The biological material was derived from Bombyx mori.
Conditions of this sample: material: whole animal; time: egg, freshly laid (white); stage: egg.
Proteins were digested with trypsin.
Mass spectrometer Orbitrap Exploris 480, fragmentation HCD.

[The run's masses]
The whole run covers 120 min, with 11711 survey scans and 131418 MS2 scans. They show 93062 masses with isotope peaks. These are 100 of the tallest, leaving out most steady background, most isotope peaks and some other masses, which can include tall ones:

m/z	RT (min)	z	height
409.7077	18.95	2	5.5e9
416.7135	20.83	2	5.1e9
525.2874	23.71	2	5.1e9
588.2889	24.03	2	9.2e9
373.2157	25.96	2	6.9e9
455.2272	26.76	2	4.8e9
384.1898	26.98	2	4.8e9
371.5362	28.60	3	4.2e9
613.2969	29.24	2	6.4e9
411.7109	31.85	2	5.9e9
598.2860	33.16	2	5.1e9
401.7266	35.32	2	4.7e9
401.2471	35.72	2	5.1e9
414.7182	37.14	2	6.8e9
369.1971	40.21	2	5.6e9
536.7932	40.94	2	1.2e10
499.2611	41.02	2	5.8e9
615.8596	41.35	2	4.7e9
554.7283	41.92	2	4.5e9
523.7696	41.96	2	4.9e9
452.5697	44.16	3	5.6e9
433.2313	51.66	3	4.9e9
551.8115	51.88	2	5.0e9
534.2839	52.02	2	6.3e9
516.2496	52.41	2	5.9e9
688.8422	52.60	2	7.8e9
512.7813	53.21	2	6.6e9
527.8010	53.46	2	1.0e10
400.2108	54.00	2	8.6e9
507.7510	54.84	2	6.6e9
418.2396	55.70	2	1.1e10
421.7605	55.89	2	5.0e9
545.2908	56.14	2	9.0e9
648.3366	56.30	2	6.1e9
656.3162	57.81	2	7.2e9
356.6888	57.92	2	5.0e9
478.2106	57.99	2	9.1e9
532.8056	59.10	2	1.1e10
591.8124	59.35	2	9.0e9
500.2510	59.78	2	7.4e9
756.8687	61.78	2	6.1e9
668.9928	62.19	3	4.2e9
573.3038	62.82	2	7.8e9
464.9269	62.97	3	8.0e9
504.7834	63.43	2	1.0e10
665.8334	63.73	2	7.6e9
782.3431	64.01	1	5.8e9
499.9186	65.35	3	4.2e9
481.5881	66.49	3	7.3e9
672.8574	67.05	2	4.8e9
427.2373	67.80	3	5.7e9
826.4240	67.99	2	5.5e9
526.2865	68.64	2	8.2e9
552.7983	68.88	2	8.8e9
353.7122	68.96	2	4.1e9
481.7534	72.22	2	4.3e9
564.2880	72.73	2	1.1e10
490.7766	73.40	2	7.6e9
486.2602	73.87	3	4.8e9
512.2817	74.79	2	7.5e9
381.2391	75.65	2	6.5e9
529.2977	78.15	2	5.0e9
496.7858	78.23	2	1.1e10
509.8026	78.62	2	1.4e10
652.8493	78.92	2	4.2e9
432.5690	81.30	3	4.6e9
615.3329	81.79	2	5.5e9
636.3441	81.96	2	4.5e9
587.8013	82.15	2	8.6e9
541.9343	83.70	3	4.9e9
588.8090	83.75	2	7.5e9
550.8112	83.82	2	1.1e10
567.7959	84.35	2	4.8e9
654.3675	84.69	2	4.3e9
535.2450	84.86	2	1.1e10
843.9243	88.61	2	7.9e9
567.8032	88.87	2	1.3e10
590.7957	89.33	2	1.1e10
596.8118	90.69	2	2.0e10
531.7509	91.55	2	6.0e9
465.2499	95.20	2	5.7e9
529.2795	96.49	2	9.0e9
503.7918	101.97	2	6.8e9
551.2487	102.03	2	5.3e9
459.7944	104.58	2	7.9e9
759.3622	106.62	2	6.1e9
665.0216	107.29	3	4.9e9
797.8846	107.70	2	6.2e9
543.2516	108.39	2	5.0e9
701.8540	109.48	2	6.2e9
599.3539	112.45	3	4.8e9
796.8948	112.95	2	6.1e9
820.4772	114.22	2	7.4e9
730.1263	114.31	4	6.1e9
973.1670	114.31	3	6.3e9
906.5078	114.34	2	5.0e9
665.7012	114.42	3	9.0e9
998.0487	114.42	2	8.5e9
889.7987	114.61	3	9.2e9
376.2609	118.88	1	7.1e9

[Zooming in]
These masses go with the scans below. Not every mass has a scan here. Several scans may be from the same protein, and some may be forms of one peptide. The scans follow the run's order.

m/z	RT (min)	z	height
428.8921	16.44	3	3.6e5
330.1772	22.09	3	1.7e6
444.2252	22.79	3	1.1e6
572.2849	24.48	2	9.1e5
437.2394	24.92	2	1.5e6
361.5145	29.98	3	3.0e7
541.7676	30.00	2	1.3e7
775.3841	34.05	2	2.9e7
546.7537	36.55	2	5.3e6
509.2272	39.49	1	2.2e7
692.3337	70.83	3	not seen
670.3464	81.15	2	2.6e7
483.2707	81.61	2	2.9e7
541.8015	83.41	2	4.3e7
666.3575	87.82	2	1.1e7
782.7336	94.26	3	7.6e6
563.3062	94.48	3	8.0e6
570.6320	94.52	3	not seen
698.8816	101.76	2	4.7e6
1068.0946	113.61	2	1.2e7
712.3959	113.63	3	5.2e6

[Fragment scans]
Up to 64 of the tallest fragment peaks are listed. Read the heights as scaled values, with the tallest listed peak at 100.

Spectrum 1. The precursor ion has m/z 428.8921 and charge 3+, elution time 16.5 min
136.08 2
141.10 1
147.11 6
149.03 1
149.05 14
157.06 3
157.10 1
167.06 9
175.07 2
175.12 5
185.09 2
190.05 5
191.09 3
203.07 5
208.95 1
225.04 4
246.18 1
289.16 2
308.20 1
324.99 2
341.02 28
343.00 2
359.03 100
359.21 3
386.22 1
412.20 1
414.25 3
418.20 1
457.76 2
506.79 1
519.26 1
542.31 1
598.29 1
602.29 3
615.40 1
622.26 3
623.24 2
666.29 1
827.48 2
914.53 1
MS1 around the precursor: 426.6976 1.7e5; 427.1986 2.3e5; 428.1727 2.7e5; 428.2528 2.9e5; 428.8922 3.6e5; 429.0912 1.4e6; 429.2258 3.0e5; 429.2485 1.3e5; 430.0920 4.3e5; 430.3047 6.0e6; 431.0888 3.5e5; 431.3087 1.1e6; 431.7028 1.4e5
Fragment assignments:
mz,ion
175.12,y1 +R
359.21,y3 +PS
615.40,y5 +KK
308.20,y5++
827.48,y7 +PD
414.25,y7++
914.53,y8 +S
457.76,y8++
203.07,b2 +SD
175.07,a2
Shortlist:
- SDAPSPDKKPSR (0.90)
Source protein: peptidylprolyl isomerase (101736506, A0A8R2AJI8)

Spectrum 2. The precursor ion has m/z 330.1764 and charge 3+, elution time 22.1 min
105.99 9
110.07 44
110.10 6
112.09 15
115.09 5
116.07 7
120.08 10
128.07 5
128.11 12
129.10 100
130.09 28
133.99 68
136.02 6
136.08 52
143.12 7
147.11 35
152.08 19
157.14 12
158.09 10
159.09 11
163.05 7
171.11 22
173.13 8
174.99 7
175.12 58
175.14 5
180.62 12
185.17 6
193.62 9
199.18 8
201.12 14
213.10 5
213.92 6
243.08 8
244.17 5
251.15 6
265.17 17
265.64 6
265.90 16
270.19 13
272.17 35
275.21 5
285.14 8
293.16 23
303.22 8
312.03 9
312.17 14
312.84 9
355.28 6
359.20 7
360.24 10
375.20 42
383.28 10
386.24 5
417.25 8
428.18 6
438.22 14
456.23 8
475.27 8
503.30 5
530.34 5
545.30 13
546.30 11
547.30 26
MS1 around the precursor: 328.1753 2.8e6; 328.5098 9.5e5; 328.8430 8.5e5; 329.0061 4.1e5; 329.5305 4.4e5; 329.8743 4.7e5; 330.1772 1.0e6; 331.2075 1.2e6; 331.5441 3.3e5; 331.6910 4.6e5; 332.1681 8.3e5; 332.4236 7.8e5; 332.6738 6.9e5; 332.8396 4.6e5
Fragment assignments:
mz,ion
175.12,y1 +R
360.24,y3 +KG
180.62,y3++
475.27,y4 +D
438.22,y8++
171.11,b2 +IG
158.09,y1-NH3
143.12,a2
112.09,immonium R-NH3
Shortlist:
- IGDVEDKGR (0.40)
Source protein: FAM20 C-terminal domain-containing protein (A0A8R2ARC9), if the peptide is right

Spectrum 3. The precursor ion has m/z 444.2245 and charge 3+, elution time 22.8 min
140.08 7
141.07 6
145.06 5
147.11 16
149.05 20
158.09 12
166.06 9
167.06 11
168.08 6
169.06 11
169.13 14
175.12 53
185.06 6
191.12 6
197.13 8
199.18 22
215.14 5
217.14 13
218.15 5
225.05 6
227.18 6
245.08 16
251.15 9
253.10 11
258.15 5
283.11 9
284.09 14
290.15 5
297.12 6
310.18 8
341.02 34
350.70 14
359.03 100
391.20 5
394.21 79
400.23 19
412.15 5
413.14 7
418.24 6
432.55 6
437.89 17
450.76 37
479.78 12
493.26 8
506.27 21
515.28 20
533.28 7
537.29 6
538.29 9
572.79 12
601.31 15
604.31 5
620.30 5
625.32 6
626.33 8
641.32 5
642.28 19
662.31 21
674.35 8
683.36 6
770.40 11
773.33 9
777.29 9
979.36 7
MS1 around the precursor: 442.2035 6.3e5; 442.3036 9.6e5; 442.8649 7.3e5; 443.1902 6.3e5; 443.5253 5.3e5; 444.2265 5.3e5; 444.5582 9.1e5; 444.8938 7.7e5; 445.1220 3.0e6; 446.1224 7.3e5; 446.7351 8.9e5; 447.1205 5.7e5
Fragment assignments:
mz,ion
175.12,y1 +R
400.23,y3 +PQ
350.70,y6++ +GSR
394.21,y7++ +S
450.76,y8++ +I
515.28,y9++ +E
572.79,y10++ +D
601.31,y11++ +G
626.33,y5-NH3
683.36,y6-NH3
770.40,y7-NH3
506.27,y9-H2O++
168.08,b2-H2O
169.06,b2-NH3
283.11,b3-H2O
284.09,b3-NH3
412.15,b4-H2O
413.14,b4-NH3
158.09,a2
437.89,precursor-H2O+++
145.06,internal SG
245.08,internal DE
258.15,internal ISG
Shortlist:
- QGDEISGSRPQR picked at isotope +1 (0.99)
Source protein: peptidylprolyl isomerase (101736506, A0A8R2AJI8)

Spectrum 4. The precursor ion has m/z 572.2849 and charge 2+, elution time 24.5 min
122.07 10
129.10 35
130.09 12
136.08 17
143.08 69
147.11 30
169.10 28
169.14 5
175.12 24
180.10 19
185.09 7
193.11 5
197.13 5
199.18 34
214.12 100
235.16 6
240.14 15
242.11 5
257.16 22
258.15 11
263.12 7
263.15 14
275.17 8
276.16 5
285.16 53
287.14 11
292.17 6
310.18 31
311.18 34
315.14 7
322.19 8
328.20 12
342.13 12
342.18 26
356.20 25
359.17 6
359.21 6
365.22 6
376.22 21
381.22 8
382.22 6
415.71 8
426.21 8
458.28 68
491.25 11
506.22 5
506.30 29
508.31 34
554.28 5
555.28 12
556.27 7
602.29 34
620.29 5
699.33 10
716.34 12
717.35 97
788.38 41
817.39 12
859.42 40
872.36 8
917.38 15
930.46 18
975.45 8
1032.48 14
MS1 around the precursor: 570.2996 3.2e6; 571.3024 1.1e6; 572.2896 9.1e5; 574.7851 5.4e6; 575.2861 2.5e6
Fragment assignments:
mz,ion
147.11,y1 +K
275.17,y3 +GA
376.22,y4 +T
491.25,y5 +D
620.29,y6 +E
717.35,y7 +P
788.38,y8 +A
859.42,y9 +A
930.46,y10 +A
143.08,b2 +AA
214.12,b3 +A
285.16,b4 +A
356.20,b5 +A
129.10,y1-H2O
130.09,y1-NH3
257.16,y3-H2O
258.15,y3-NH3
699.33,y7-H2O
328.20,a5
169.10,internal AP
240.14,internal AAP
342.13,internal PED
Shortlist:
- AAAAAAPEDTGAK (0.90)
Source protein: peptidylprolyl isomerase (101736506, A0A8R2AJI8)

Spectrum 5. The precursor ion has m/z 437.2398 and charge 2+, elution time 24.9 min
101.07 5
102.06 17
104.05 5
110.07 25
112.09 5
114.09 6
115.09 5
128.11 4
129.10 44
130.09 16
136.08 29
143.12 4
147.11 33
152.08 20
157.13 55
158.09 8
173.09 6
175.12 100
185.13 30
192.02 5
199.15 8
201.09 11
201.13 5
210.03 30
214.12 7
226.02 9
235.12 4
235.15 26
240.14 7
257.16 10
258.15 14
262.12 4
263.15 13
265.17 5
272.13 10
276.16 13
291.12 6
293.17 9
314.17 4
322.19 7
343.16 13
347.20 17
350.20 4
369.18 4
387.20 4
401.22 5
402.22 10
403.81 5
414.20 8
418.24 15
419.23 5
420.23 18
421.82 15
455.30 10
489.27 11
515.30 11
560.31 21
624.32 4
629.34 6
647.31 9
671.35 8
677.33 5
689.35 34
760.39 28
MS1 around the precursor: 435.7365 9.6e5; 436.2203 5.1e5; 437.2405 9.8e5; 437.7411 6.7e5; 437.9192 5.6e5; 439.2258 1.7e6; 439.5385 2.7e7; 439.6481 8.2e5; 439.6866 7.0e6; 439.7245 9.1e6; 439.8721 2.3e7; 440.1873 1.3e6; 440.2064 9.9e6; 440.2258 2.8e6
Fragment assignments:
mz,ion
147.11,y1 +K
276.16,y2 +E
347.20,y3 +A
418.24,y4 +A
489.27,y5 +A
560.31,y6 +A
689.35,y7 +E
760.39,y8 +A
185.13,b2 +LA
314.17,b3 +E
129.10,y1-H2O
130.09,y1-NH3
258.15,y2-H2O
671.35,y7-H2O
157.13,a2
214.12,internal AAA
343.16,internal AEAA
102.06,immonium E
Shortlist:
- LAEAAAAEK (0.99)
Source protein: peptidylprolyl isomerase (101736506, A0A8R2AJI8)

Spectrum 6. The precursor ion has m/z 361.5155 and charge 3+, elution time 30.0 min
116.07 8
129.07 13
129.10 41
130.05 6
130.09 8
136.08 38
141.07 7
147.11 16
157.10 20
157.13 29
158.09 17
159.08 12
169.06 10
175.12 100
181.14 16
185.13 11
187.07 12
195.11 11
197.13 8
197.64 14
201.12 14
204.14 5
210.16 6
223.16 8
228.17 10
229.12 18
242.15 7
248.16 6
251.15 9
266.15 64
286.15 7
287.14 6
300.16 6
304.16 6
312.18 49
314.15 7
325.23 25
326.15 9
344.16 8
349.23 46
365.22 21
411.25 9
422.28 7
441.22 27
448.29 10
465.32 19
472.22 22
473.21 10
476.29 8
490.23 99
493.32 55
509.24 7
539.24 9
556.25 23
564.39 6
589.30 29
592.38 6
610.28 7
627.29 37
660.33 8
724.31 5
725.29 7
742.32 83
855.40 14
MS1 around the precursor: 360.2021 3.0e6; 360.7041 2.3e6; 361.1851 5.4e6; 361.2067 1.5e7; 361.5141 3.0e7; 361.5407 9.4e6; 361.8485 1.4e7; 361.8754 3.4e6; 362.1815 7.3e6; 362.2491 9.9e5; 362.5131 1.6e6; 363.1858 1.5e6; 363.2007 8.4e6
Fragment assignments:
mz,ion
175.12,y1 +R
312.18,y2 +H
441.22,y3 +E
556.25,y4 +D
627.29,y5 +A
314.15,y5++
742.32,y6 +D
855.40,y7 +L
157.10,b2 +VG
158.09,y1-NH3
724.31,y6-H2O
725.29,y6-NH3
129.10,a2
242.15,internal GAL
300.16,internal ALD
Shortlist:
- VGALDADEHR (0.99)
Source protein: protein disulfide-isomerase (A0A8R1WL22)
Probably co-isolated: KVPPAVEGER (3+), giving b2 228.17, y2 304.16, b3 325.23, b4 422.28, y4 490.23, b5 493.32, y5 589.30, y6 660.33

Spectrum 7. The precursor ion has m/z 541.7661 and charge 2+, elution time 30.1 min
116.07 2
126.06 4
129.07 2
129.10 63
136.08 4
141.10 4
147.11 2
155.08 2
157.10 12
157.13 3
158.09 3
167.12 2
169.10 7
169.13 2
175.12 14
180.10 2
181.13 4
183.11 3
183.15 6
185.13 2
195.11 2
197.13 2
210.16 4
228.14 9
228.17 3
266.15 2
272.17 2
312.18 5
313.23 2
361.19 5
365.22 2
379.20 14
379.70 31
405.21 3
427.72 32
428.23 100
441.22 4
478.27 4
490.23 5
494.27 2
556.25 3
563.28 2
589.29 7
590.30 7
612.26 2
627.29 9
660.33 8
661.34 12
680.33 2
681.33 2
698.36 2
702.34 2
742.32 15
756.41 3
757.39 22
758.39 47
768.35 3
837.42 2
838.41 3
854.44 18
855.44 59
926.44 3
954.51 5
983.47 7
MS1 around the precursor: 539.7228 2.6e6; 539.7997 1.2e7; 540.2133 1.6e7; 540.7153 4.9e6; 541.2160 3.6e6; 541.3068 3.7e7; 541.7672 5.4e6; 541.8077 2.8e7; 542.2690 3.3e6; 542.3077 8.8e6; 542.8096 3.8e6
Same neutral mass as scan 6, at another charge and at about the same time. The peaks in common include that scan's b2, y1, y2, y3, y4, y5 and y6.
Fragment assignments:
mz,ion
175.12,y1 +R
312.18,y2 +H
441.22,y3 +E
556.25,y4 +D
627.29,y5 +A
742.32,y6 +D
926.44,y8 +AL
983.47,y9 +G
157.10,b2 +VG
228.14,b3 +A
158.09,y1-NH3
129.10,a2
Shortlist:
- VGALDADEHR (0.99)
Source protein: protein disulfide-isomerase (A0A8R1WL22)
Probably co-isolated: KVPPAVEGER (2+), giving b2 228.17, y3 361.19, y4 490.23, y5 589.29, y6 660.33, y7 757.39, y8 854.44

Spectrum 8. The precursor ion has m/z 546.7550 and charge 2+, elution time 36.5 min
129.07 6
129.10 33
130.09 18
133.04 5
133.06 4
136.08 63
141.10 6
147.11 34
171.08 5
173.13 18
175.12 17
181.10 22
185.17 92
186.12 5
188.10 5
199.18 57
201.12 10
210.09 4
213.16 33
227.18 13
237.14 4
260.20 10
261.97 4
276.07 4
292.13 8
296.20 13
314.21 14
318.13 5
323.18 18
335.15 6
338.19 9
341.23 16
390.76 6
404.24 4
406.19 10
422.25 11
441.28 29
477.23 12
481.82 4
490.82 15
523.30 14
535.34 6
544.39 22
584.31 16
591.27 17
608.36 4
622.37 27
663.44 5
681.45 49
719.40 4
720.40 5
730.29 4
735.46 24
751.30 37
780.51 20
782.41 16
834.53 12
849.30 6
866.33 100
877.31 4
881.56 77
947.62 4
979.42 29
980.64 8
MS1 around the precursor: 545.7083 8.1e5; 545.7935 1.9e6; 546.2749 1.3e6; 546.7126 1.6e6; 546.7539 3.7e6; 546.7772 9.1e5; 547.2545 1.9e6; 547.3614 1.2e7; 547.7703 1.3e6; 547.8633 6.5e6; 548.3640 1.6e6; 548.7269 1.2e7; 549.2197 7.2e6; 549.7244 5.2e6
Fragment assignments:
mz,ion
175.12,y1 +R
335.15,y2 +C[Carbamidomethyl]
406.19,y3 +A
477.23,y4 +A
591.27,y5 +N
751.30,y6 +C[Carbamidomethyl]
866.33,y7 +D
979.42,y8 +L
227.18,b2 +IL
318.13,y2-NH3
849.30,y7-NH3
199.18,a2
314.21,a3
133.04,immonium C(cam)
Shortlist:
- ILDC[Carbamidomethyl]NAAC[Carbamidomethyl]R (0.99)
Source protein: protein disulfide-isomerase (A0A8R1WL22)

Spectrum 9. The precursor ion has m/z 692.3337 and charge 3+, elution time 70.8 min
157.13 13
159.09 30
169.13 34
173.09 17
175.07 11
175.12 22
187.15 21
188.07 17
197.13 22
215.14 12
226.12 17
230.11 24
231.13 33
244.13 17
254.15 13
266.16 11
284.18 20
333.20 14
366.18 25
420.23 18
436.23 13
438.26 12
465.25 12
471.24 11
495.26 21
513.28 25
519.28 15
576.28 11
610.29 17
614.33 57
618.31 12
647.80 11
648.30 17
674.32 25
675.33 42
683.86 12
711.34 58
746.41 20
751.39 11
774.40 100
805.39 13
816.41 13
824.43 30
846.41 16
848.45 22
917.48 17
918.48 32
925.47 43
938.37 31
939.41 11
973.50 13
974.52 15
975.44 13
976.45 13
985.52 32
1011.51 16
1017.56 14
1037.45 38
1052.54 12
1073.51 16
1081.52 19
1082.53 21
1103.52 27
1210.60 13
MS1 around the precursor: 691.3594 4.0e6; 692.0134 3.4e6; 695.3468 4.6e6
Fragment assignments:
mz,ion
495.26,y4
610.29,y5 +D
711.34,y6 +T
824.43,y7 +L
925.47,y8 +T
175.07,b2 +SS
938.37,b10
1037.45,b11 +V
674.32,b14-NH3++
Shortlist:
- SSGSSSDKSDVITLTDSNFK (0.90)
Source protein: protein disulfide-isomerase (A0A8R1WL22)

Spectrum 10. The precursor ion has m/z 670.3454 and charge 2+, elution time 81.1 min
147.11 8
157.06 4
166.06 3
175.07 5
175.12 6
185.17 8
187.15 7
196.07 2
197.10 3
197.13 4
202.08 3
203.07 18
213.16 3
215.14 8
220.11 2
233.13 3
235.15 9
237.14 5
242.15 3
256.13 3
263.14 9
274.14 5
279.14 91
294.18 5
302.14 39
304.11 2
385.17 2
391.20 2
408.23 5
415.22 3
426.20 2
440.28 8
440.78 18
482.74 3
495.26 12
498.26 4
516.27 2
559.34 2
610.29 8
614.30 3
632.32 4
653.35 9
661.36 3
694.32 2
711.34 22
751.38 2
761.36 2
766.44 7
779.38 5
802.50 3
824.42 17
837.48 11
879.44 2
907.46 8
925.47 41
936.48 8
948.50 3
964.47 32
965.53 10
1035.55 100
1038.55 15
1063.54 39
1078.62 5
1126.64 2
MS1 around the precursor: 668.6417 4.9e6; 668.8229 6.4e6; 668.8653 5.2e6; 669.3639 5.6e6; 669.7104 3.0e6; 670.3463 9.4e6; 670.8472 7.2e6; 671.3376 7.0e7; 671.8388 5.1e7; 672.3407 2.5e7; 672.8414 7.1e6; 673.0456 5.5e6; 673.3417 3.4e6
Compared with scan 9, this peptide measures about 735.30 Da lighter. Recurring here: scan 9's y4, y5, y6, y7 and y8. Moved by the same mass: that scan's b10 to 203.07 (b2 here), b11 to 302.14 (b3 here).
Fragment assignments:
mz,ion
147.11,y1 +K
294.18,y2 +F
408.23,y3 +N
495.26,y4 +S
610.29,y5 +D
711.34,y6 +T
824.42,y7 +L
925.47,y8 +T
1038.55,y9 +I
203.07,b2 +SD
302.14,b3 +V
415.22,b4 +I
516.27,b5 +T
694.32,y6-NH3
907.46,y8-H2O
498.26,b5-H2O
175.07,a2
274.14,a3
304.11,internal TDS
Shortlist:
- SDVITLTDSNFK (0.99)
Source protein: protein disulfide-isomerase (A0A8R1WL22)

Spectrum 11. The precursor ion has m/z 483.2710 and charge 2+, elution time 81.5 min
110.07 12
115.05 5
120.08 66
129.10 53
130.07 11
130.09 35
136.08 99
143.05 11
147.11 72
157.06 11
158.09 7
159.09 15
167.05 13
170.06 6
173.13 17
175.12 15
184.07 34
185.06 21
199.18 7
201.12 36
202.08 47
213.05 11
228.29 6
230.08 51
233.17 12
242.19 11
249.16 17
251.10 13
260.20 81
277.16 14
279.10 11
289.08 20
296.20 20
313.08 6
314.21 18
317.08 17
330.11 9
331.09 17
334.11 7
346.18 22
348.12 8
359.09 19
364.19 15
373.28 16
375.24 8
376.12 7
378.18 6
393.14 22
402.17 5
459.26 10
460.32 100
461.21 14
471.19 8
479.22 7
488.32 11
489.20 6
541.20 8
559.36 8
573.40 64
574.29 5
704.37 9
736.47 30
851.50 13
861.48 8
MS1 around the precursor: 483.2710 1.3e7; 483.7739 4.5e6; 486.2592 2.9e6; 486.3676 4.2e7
Fragment assignments:
mz,ion
147.11,y1 +K
260.20,y2 +L
373.28,y3 +I
460.32,y4 +S
573.40,y5 +I
736.47,y6 +Y
851.50,y7 +D
230.08,b2 +ND
393.14,b3 +Y
129.10,y1-H2O
130.09,y1-NH3
242.19,y2-H2O
213.05,b2-NH3
376.12,b3-NH3
489.20,b4-NH3
202.08,a2
173.13,internal IS-CO
201.12,internal IS
249.16,internal YI-CO
251.10,internal DY-CO
277.16,internal YI
279.10,internal DY
296.20,internal ISI-H2O
314.21,internal ISI
346.18,internal YIS-H2O
364.19,internal YIS
479.22,internal DYIS
136.08,immonium Y
Shortlist:
- NDYISILK (0.99)
Source protein: protein disulfide-isomerase (A0A8R1WL22)

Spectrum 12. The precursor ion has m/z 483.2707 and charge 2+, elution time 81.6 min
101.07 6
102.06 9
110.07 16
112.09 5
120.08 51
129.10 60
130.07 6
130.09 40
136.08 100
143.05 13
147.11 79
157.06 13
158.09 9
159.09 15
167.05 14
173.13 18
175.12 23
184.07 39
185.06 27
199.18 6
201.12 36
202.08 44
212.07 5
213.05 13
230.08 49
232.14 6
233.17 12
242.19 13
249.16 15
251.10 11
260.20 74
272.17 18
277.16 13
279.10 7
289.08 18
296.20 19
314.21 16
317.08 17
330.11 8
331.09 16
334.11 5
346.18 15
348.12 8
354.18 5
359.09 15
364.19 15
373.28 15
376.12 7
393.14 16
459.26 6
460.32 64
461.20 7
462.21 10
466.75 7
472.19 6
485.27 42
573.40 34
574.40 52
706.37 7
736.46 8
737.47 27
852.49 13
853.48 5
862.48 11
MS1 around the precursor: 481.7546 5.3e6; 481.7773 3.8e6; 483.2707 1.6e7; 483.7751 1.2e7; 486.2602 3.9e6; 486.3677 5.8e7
The same precursor as scan 11 and at about the same time. Recurring here: scan 11's b2, b3, y1, y2, y3, y4, y5 and y6.
Fragment assignments:
mz,ion
147.11,y1 +K
260.20,y2 +L
373.28,y3 +I
460.32,y4 +S
573.40,y5 +I
736.46,y6 +Y
230.08,b2 +ND
393.14,b3 +Y
129.10,y1-H2O
130.09,y1-NH3
242.19,y2-H2O
212.07,b2-H2O
213.05,b2-NH3
202.08,a2
173.13,internal IS-CO
201.12,internal IS
249.16,internal YI-CO
251.10,internal DY-CO
277.16,internal YI
279.10,internal DY
296.20,internal ISI-H2O
314.21,internal ISI
346.18,internal YIS-H2O
364.19,internal YIS
136.08,immonium Y
Shortlist:
- NDYISILK (0.99)
Source protein: protein disulfide-isomerase (A0A8R1WL22)

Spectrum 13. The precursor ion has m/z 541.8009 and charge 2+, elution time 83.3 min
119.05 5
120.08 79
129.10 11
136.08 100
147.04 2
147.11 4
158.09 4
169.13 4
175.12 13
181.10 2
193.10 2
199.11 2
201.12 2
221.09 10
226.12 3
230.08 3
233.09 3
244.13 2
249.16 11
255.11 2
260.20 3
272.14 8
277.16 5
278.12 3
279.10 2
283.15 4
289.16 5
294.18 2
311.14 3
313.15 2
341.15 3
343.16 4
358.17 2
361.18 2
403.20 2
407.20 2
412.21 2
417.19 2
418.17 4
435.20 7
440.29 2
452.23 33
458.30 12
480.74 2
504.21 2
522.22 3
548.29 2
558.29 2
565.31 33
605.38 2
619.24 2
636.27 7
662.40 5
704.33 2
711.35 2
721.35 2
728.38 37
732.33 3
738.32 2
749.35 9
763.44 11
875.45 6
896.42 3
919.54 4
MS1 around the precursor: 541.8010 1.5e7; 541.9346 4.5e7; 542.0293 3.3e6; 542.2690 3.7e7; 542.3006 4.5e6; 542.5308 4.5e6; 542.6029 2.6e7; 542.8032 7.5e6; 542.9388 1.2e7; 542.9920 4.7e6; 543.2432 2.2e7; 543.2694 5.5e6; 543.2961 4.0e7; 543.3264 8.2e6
Fragment assignments:
mz,ion
147.11,y1 +K
260.20,y2 +I
458.30,y4 +PT
605.38,y5 +F
662.40,y6 +G
763.44,y7 +T
919.54,y9 +GV
221.09,b2 +YG
129.10,y1-H2O
440.29,y4-H2O
294.18,y5-H2O++
403.20,b4-H2O
193.10,a2
181.10,internal PT-H2O
199.11,internal PT
201.12,internal VT
120.08,immonium F
136.08,immonium Y
Shortlist:
- YGVTGFPTIK (0.99)
Source protein: protein disulfide-isomerase (A0A8R1WL22)
Probably co-isolated: YDKDNLFYIYNR (3+), giving y1 175.12, b2 279.10, y2 289.16, b3 407.20, y3 452.23, b4 522.22, y4 565.31, b5 636.27, y5 728.38, b6 749.35, y6 875.45, b7 896.42

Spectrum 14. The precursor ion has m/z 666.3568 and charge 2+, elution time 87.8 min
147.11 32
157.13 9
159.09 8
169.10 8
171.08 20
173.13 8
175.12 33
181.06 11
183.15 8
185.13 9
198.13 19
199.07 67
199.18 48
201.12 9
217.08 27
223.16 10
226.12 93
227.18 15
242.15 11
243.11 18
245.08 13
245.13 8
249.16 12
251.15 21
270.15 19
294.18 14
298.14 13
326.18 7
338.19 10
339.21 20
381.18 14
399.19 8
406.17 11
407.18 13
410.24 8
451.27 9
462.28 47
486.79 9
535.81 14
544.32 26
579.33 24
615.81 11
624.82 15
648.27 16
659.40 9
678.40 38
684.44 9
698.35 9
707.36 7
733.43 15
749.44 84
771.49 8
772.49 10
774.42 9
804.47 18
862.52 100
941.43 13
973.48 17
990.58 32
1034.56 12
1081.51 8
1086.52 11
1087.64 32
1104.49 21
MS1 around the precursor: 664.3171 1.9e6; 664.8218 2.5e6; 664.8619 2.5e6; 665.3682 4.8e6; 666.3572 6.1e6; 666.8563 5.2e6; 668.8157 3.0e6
Fragment assignments:
mz,ion
175.12,y1 +R
338.19,y2 +Y
451.27,y3 +L
579.33,y4 +Q
678.40,y5 +V
749.44,y6 +A
862.52,y7 +L
990.58,y8 +Q
1087.64,y9 +P
544.32,y9++
245.08,b2 +DE
535.81,y9-NH3++
217.08,a2
339.21,internal PQL
410.24,internal PQLA
Shortlist:
- DEPQLAVQLYR (0.99)
Source protein: peptidylprolyl isomerase (101736506, A0A8R2AJI8)

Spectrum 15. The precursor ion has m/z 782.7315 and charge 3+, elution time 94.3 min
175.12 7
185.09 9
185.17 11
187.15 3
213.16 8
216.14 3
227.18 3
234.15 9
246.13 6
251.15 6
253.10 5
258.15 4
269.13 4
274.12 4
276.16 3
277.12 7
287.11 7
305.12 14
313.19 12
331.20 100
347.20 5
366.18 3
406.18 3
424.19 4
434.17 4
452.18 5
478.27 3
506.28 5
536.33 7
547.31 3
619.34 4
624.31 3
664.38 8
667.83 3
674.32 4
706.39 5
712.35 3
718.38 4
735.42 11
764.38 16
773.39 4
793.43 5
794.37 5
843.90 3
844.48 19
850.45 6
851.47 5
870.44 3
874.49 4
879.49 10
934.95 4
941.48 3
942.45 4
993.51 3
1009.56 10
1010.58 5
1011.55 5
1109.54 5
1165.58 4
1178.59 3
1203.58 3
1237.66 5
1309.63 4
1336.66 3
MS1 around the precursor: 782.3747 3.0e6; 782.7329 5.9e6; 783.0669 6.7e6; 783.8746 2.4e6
Fragment assignments:
mz,ion
276.16,y2 +EK
347.20,y3 +A
547.31,y5 +SI
874.49,y8 +DVL
1011.55,y9 +H
506.28,y9++
1237.66,y11 +PE
619.34,y11++
942.45,y16++
674.32,y17+++ +H
213.16,b2 +LV
1109.54,b9
794.37,b13++
843.90,b14++ +V
258.15,y2-H2O
934.95,b16-H2O++
185.17,a2
Shortlist:
- LVLHDWSEEPEHDVLSIAEK (0.99)
Source protein: peptidylprolyl isomerase (101736506, A0A8R2AJI8)

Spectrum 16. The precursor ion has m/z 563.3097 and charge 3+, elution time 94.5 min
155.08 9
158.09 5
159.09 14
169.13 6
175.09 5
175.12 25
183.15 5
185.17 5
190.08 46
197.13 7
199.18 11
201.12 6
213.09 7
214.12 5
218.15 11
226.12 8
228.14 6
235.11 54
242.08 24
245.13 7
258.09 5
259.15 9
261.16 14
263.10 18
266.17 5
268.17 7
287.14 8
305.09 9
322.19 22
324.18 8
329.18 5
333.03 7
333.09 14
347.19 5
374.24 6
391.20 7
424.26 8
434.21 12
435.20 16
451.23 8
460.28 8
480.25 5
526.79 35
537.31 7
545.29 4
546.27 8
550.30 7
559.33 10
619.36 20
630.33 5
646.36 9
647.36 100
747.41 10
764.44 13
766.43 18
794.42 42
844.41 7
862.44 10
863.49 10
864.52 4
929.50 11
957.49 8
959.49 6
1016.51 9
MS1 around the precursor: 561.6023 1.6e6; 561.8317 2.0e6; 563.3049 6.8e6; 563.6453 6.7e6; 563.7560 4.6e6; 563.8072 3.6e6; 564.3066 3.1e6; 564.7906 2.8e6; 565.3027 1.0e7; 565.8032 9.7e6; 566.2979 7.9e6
Fragment assignments:
mz,ion
218.15,y2 +AK
347.19,y3 +E
460.28,y4 +L
646.36,y5 +W
747.41,y6 +T
862.44,y7 +D
959.49,y8 +P
480.25,y8++
1016.51,y9 +G
559.33,b5
201.12,y2-NH3
329.18,y3-H2O
159.09,immonium W
Shortlist:
- YKGPIIGPDTWLEAK (0.90)
Source protein: peptidylprolyl isomerase (101736506, A0A8R2AJI8)

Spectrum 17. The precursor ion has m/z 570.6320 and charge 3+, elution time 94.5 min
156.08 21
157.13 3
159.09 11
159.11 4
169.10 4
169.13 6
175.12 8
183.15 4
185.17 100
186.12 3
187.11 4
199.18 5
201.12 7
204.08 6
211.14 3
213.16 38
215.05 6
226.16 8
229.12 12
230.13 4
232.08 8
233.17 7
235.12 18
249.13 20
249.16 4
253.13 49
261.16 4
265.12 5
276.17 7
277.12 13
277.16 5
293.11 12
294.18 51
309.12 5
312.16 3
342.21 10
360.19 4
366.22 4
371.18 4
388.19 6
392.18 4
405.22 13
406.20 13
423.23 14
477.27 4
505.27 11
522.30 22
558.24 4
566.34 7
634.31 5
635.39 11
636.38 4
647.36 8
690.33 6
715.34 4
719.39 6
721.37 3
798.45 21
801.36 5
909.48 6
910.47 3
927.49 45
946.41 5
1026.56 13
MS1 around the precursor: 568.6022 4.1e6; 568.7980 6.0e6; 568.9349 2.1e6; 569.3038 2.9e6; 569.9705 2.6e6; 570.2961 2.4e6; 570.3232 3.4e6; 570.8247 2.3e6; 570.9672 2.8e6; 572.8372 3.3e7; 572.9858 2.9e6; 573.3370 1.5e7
Fragment assignments:
mz,ion
156.08,y1 +H
253.13,y2 +P
366.22,y3 +L
566.34,y5 +SI
232.08,b2 +AC[Carbamidomethyl]
946.41,b8
235.12,y2-H2O
558.24,b5-H2O
204.08,a2
Shortlist:
- AC[Carbamidomethyl]SEKPLC[Carbamidomethyl]VVSILPH (0.80)
Source protein: protein disulfide-isomerase (A0A8R1WL22), if the peptide is right

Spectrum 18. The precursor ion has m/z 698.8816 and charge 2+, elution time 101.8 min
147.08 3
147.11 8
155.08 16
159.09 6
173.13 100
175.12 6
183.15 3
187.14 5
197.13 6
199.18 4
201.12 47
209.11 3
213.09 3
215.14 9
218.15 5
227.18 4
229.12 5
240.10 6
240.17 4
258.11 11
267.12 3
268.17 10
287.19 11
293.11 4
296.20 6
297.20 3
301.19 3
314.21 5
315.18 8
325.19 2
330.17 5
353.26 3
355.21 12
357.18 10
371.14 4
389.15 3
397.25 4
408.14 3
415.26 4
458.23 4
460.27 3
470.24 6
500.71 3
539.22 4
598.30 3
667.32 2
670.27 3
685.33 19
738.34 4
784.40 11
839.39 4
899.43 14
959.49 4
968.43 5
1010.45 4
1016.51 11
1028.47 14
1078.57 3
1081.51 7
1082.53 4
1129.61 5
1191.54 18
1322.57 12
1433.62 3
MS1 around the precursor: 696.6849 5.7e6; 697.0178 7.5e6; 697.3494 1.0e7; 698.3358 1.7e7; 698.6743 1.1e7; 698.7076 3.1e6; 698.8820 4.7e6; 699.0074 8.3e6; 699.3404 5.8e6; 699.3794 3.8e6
Compared with scan 16, the neutral mass is about 291.16 Da lighter. Shared peaks include that scan's y2, y8 and y9. Moved by the same mass: scan 16's b5 to 268.17 (b3 here).
Fragment assignments:
mz,ion
147.11,y1 +K
218.15,y2 +A
959.49,y8
1016.51,y9 +G
1129.61,y10 +I
155.08,b2 +GP
268.17,b3 +I
201.12,y2-NH3
330.17,y3-NH3
240.17,a3
159.09,immonium W
Shortlist:
- GPIIGPDTWLEAK (0.99)
Source protein: peptidylprolyl isomerase (101736506, A0A8R2AJI8)
Probably co-isolated: SLLTVEQMYEDVSQDHAK (3+), giving b3 314.21, y3 355.21, b4 415.26, y4 470.24, y5 598.30, y6 685.33, y7 784.40, y8 899.43, y9 1028.47, y10 1191.54, y11 1322.57

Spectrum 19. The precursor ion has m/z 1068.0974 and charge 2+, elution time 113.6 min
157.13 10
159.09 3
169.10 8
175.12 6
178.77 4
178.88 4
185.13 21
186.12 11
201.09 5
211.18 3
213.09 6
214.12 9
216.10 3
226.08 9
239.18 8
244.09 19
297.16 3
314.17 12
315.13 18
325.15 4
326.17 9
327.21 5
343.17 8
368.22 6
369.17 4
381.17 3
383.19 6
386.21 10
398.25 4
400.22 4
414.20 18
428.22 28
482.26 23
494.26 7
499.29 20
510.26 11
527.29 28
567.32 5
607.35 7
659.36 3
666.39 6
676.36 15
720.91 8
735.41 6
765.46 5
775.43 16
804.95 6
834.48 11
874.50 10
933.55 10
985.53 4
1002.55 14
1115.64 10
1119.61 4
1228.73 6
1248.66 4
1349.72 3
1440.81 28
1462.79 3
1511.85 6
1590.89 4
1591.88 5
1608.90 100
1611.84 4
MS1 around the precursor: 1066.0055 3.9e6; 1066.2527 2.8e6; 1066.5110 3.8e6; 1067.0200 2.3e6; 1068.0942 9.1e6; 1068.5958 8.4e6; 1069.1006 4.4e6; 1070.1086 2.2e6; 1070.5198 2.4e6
Fragment assignments:
mz,ion
676.36,y6
775.43,y7 +V
874.50,y8 +V
1002.55,y9 +Q
1115.64,y10 +I
1228.73,y11 +I
1440.81,y13 +PD
720.91,y13++
1511.85,y14 +A
1608.90,y15 +P
804.95,y15++
185.13,b2 +LA
314.17,b3 +E
428.22,b4 +N
527.29,b5 +V
985.53,y9-NH3
1590.89,y15-H2O
1591.88,y15-NH3
510.26,b5-NH3
157.13,a2
400.22,a4
499.29,a5
169.10,internal PA
186.12,internal NV-CO
201.09,internal AE
213.09,internal PD
214.12,internal NV
216.10,internal EN-CO
226.08,internal EN-H2O
244.09,internal EN
315.13,internal AEN
325.15,internal ENV-H2O
326.17,internal PDI
343.17,internal ENV
414.20,internal AENV
494.26,internal PAPDI
567.32,internal PDIIQ
607.35,internal PAPDII
666.39,internal PDIIQV
Shortlist:
- LAENVPAPDIIQVVGEETLK (0.90)
Source protein: protein disulfide-isomerase (A0A8R1WL22)

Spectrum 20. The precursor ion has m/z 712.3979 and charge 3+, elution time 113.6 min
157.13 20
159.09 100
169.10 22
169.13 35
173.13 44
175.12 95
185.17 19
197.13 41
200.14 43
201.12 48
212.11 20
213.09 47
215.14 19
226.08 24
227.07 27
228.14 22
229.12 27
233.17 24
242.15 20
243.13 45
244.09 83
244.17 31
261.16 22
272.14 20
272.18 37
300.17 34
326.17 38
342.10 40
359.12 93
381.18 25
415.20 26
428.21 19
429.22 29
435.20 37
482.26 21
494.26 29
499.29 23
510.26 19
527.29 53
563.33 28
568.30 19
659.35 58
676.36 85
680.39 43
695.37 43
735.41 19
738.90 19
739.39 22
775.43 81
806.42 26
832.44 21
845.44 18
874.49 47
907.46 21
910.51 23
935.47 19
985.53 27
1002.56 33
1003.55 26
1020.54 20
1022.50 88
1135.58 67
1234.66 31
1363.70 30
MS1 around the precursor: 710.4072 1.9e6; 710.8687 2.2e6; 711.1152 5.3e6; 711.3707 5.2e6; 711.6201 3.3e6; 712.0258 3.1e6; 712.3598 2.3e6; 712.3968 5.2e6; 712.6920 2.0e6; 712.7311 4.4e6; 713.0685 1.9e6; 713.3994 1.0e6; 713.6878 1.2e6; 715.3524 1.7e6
Same neutral mass as scan 19, in a different charge state and at about the same time. The peaks in common include scan 19's b4, b5, y6, y7, y8 and y9.
Fragment assignments:
mz,ion
676.36,y6
775.43,y7 +V
874.49,y8 +V
1002.56,y9 +Q
428.21,b4
527.29,b5 +V
695.37,b7 +PA
907.46,b9 +PD
1020.54,b10 +I
985.53,y9-NH3
510.26,b5-NH3
157.13,a2
499.29,a5
326.17,internal PDI
381.18,internal PAPD
494.26,internal PAPDI
Shortlist:
- LAENVPAPDIIQVVGEETLK (0.90)
Source protein: protein disulfide-isomerase (A0A8R1WL22)

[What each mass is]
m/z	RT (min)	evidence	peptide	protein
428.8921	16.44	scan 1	SDAPSPDKKPSR	peptidylprolyl isomerase (A0A8R2AJI8)
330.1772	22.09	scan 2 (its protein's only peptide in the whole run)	IGDVEDKGR (only a guess)	FAM20 C-terminal domain-containing protein (A0A8R2ARC9), if the peptide is right (rests on one peptide)
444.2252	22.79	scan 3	QGDEISGSRPQR picked at isotope +1	peptidylprolyl isomerase (A0A8R2AJI8)
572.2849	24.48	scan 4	AAAAAAPEDTGAK	peptidylprolyl isomerase (A0A8R2AJI8)
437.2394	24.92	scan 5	LAEAAAAEK	peptidylprolyl isomerase (A0A8R2AJI8)
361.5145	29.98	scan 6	VGALDADEHR	protein disulfide-isomerase (A0A8R1WL22)
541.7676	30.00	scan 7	VGALDADEHR	protein disulfide-isomerase (A0A8R1WL22)
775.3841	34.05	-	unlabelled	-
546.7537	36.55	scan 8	ILDC[Carbamidomethyl]NAAC[Carbamidomethyl]R	protein disulfide-isomerase (A0A8R1WL22)
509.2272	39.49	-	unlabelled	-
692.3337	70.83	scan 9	SSGSSSDKSDVITLTDSNFK	protein disulfide-isomerase (A0A8R1WL22)
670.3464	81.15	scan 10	SDVITLTDSNFK	protein disulfide-isomerase (A0A8R1WL22)
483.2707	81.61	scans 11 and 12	NDYISILK	protein disulfide-isomerase (A0A8R1WL22)
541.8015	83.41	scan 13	YGVTGFPTIK	protein disulfide-isomerase (A0A8R1WL22)
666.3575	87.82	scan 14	DEPQLAVQLYR	peptidylprolyl isomerase (A0A8R2AJI8)
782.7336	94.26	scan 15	LVLHDWSEEPEHDVLSIAEK	peptidylprolyl isomerase (A0A8R2AJI8)
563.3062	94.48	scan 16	YKGPIIGPDTWLEAK	peptidylprolyl isomerase (A0A8R2AJI8)
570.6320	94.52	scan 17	AC[Carbamidomethyl]SEKPLC[Carbamidomethyl]VVSILPH (uncertain)	protein disulfide-isomerase (A0A8R1WL22), if the peptide is right
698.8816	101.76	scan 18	GPIIGPDTWLEAK	peptidylprolyl isomerase (A0A8R2AJI8)
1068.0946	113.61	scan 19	LAENVPAPDIIQVVGEETLK	protein disulfide-isomerase (A0A8R1WL22)
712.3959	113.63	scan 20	LAENVPAPDIIQVVGEETLK	protein disulfide-isomerase (A0A8R1WL22)

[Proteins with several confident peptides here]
- Scans 1, 3, 4, 5, 14, 15, 16 and 18: 8 peptides of peptidylprolyl isomerase (101736506, A0A8R2AJI8). These scans cover residues 33-41, 68-79, 162-196, 214-224, 320-332 and 366-377 of its 407 residues.
- Scans 6, 7, 8, 9, 10, 11, 12, 13, 19 and 20: 7 peptides of protein disulfide-isomerase (A0A8R1WL22). These scans cover residues 77-86, 92-101, 140-159, 257-276 and 292-308 of its 424 residues. Scan 17 may belong here too.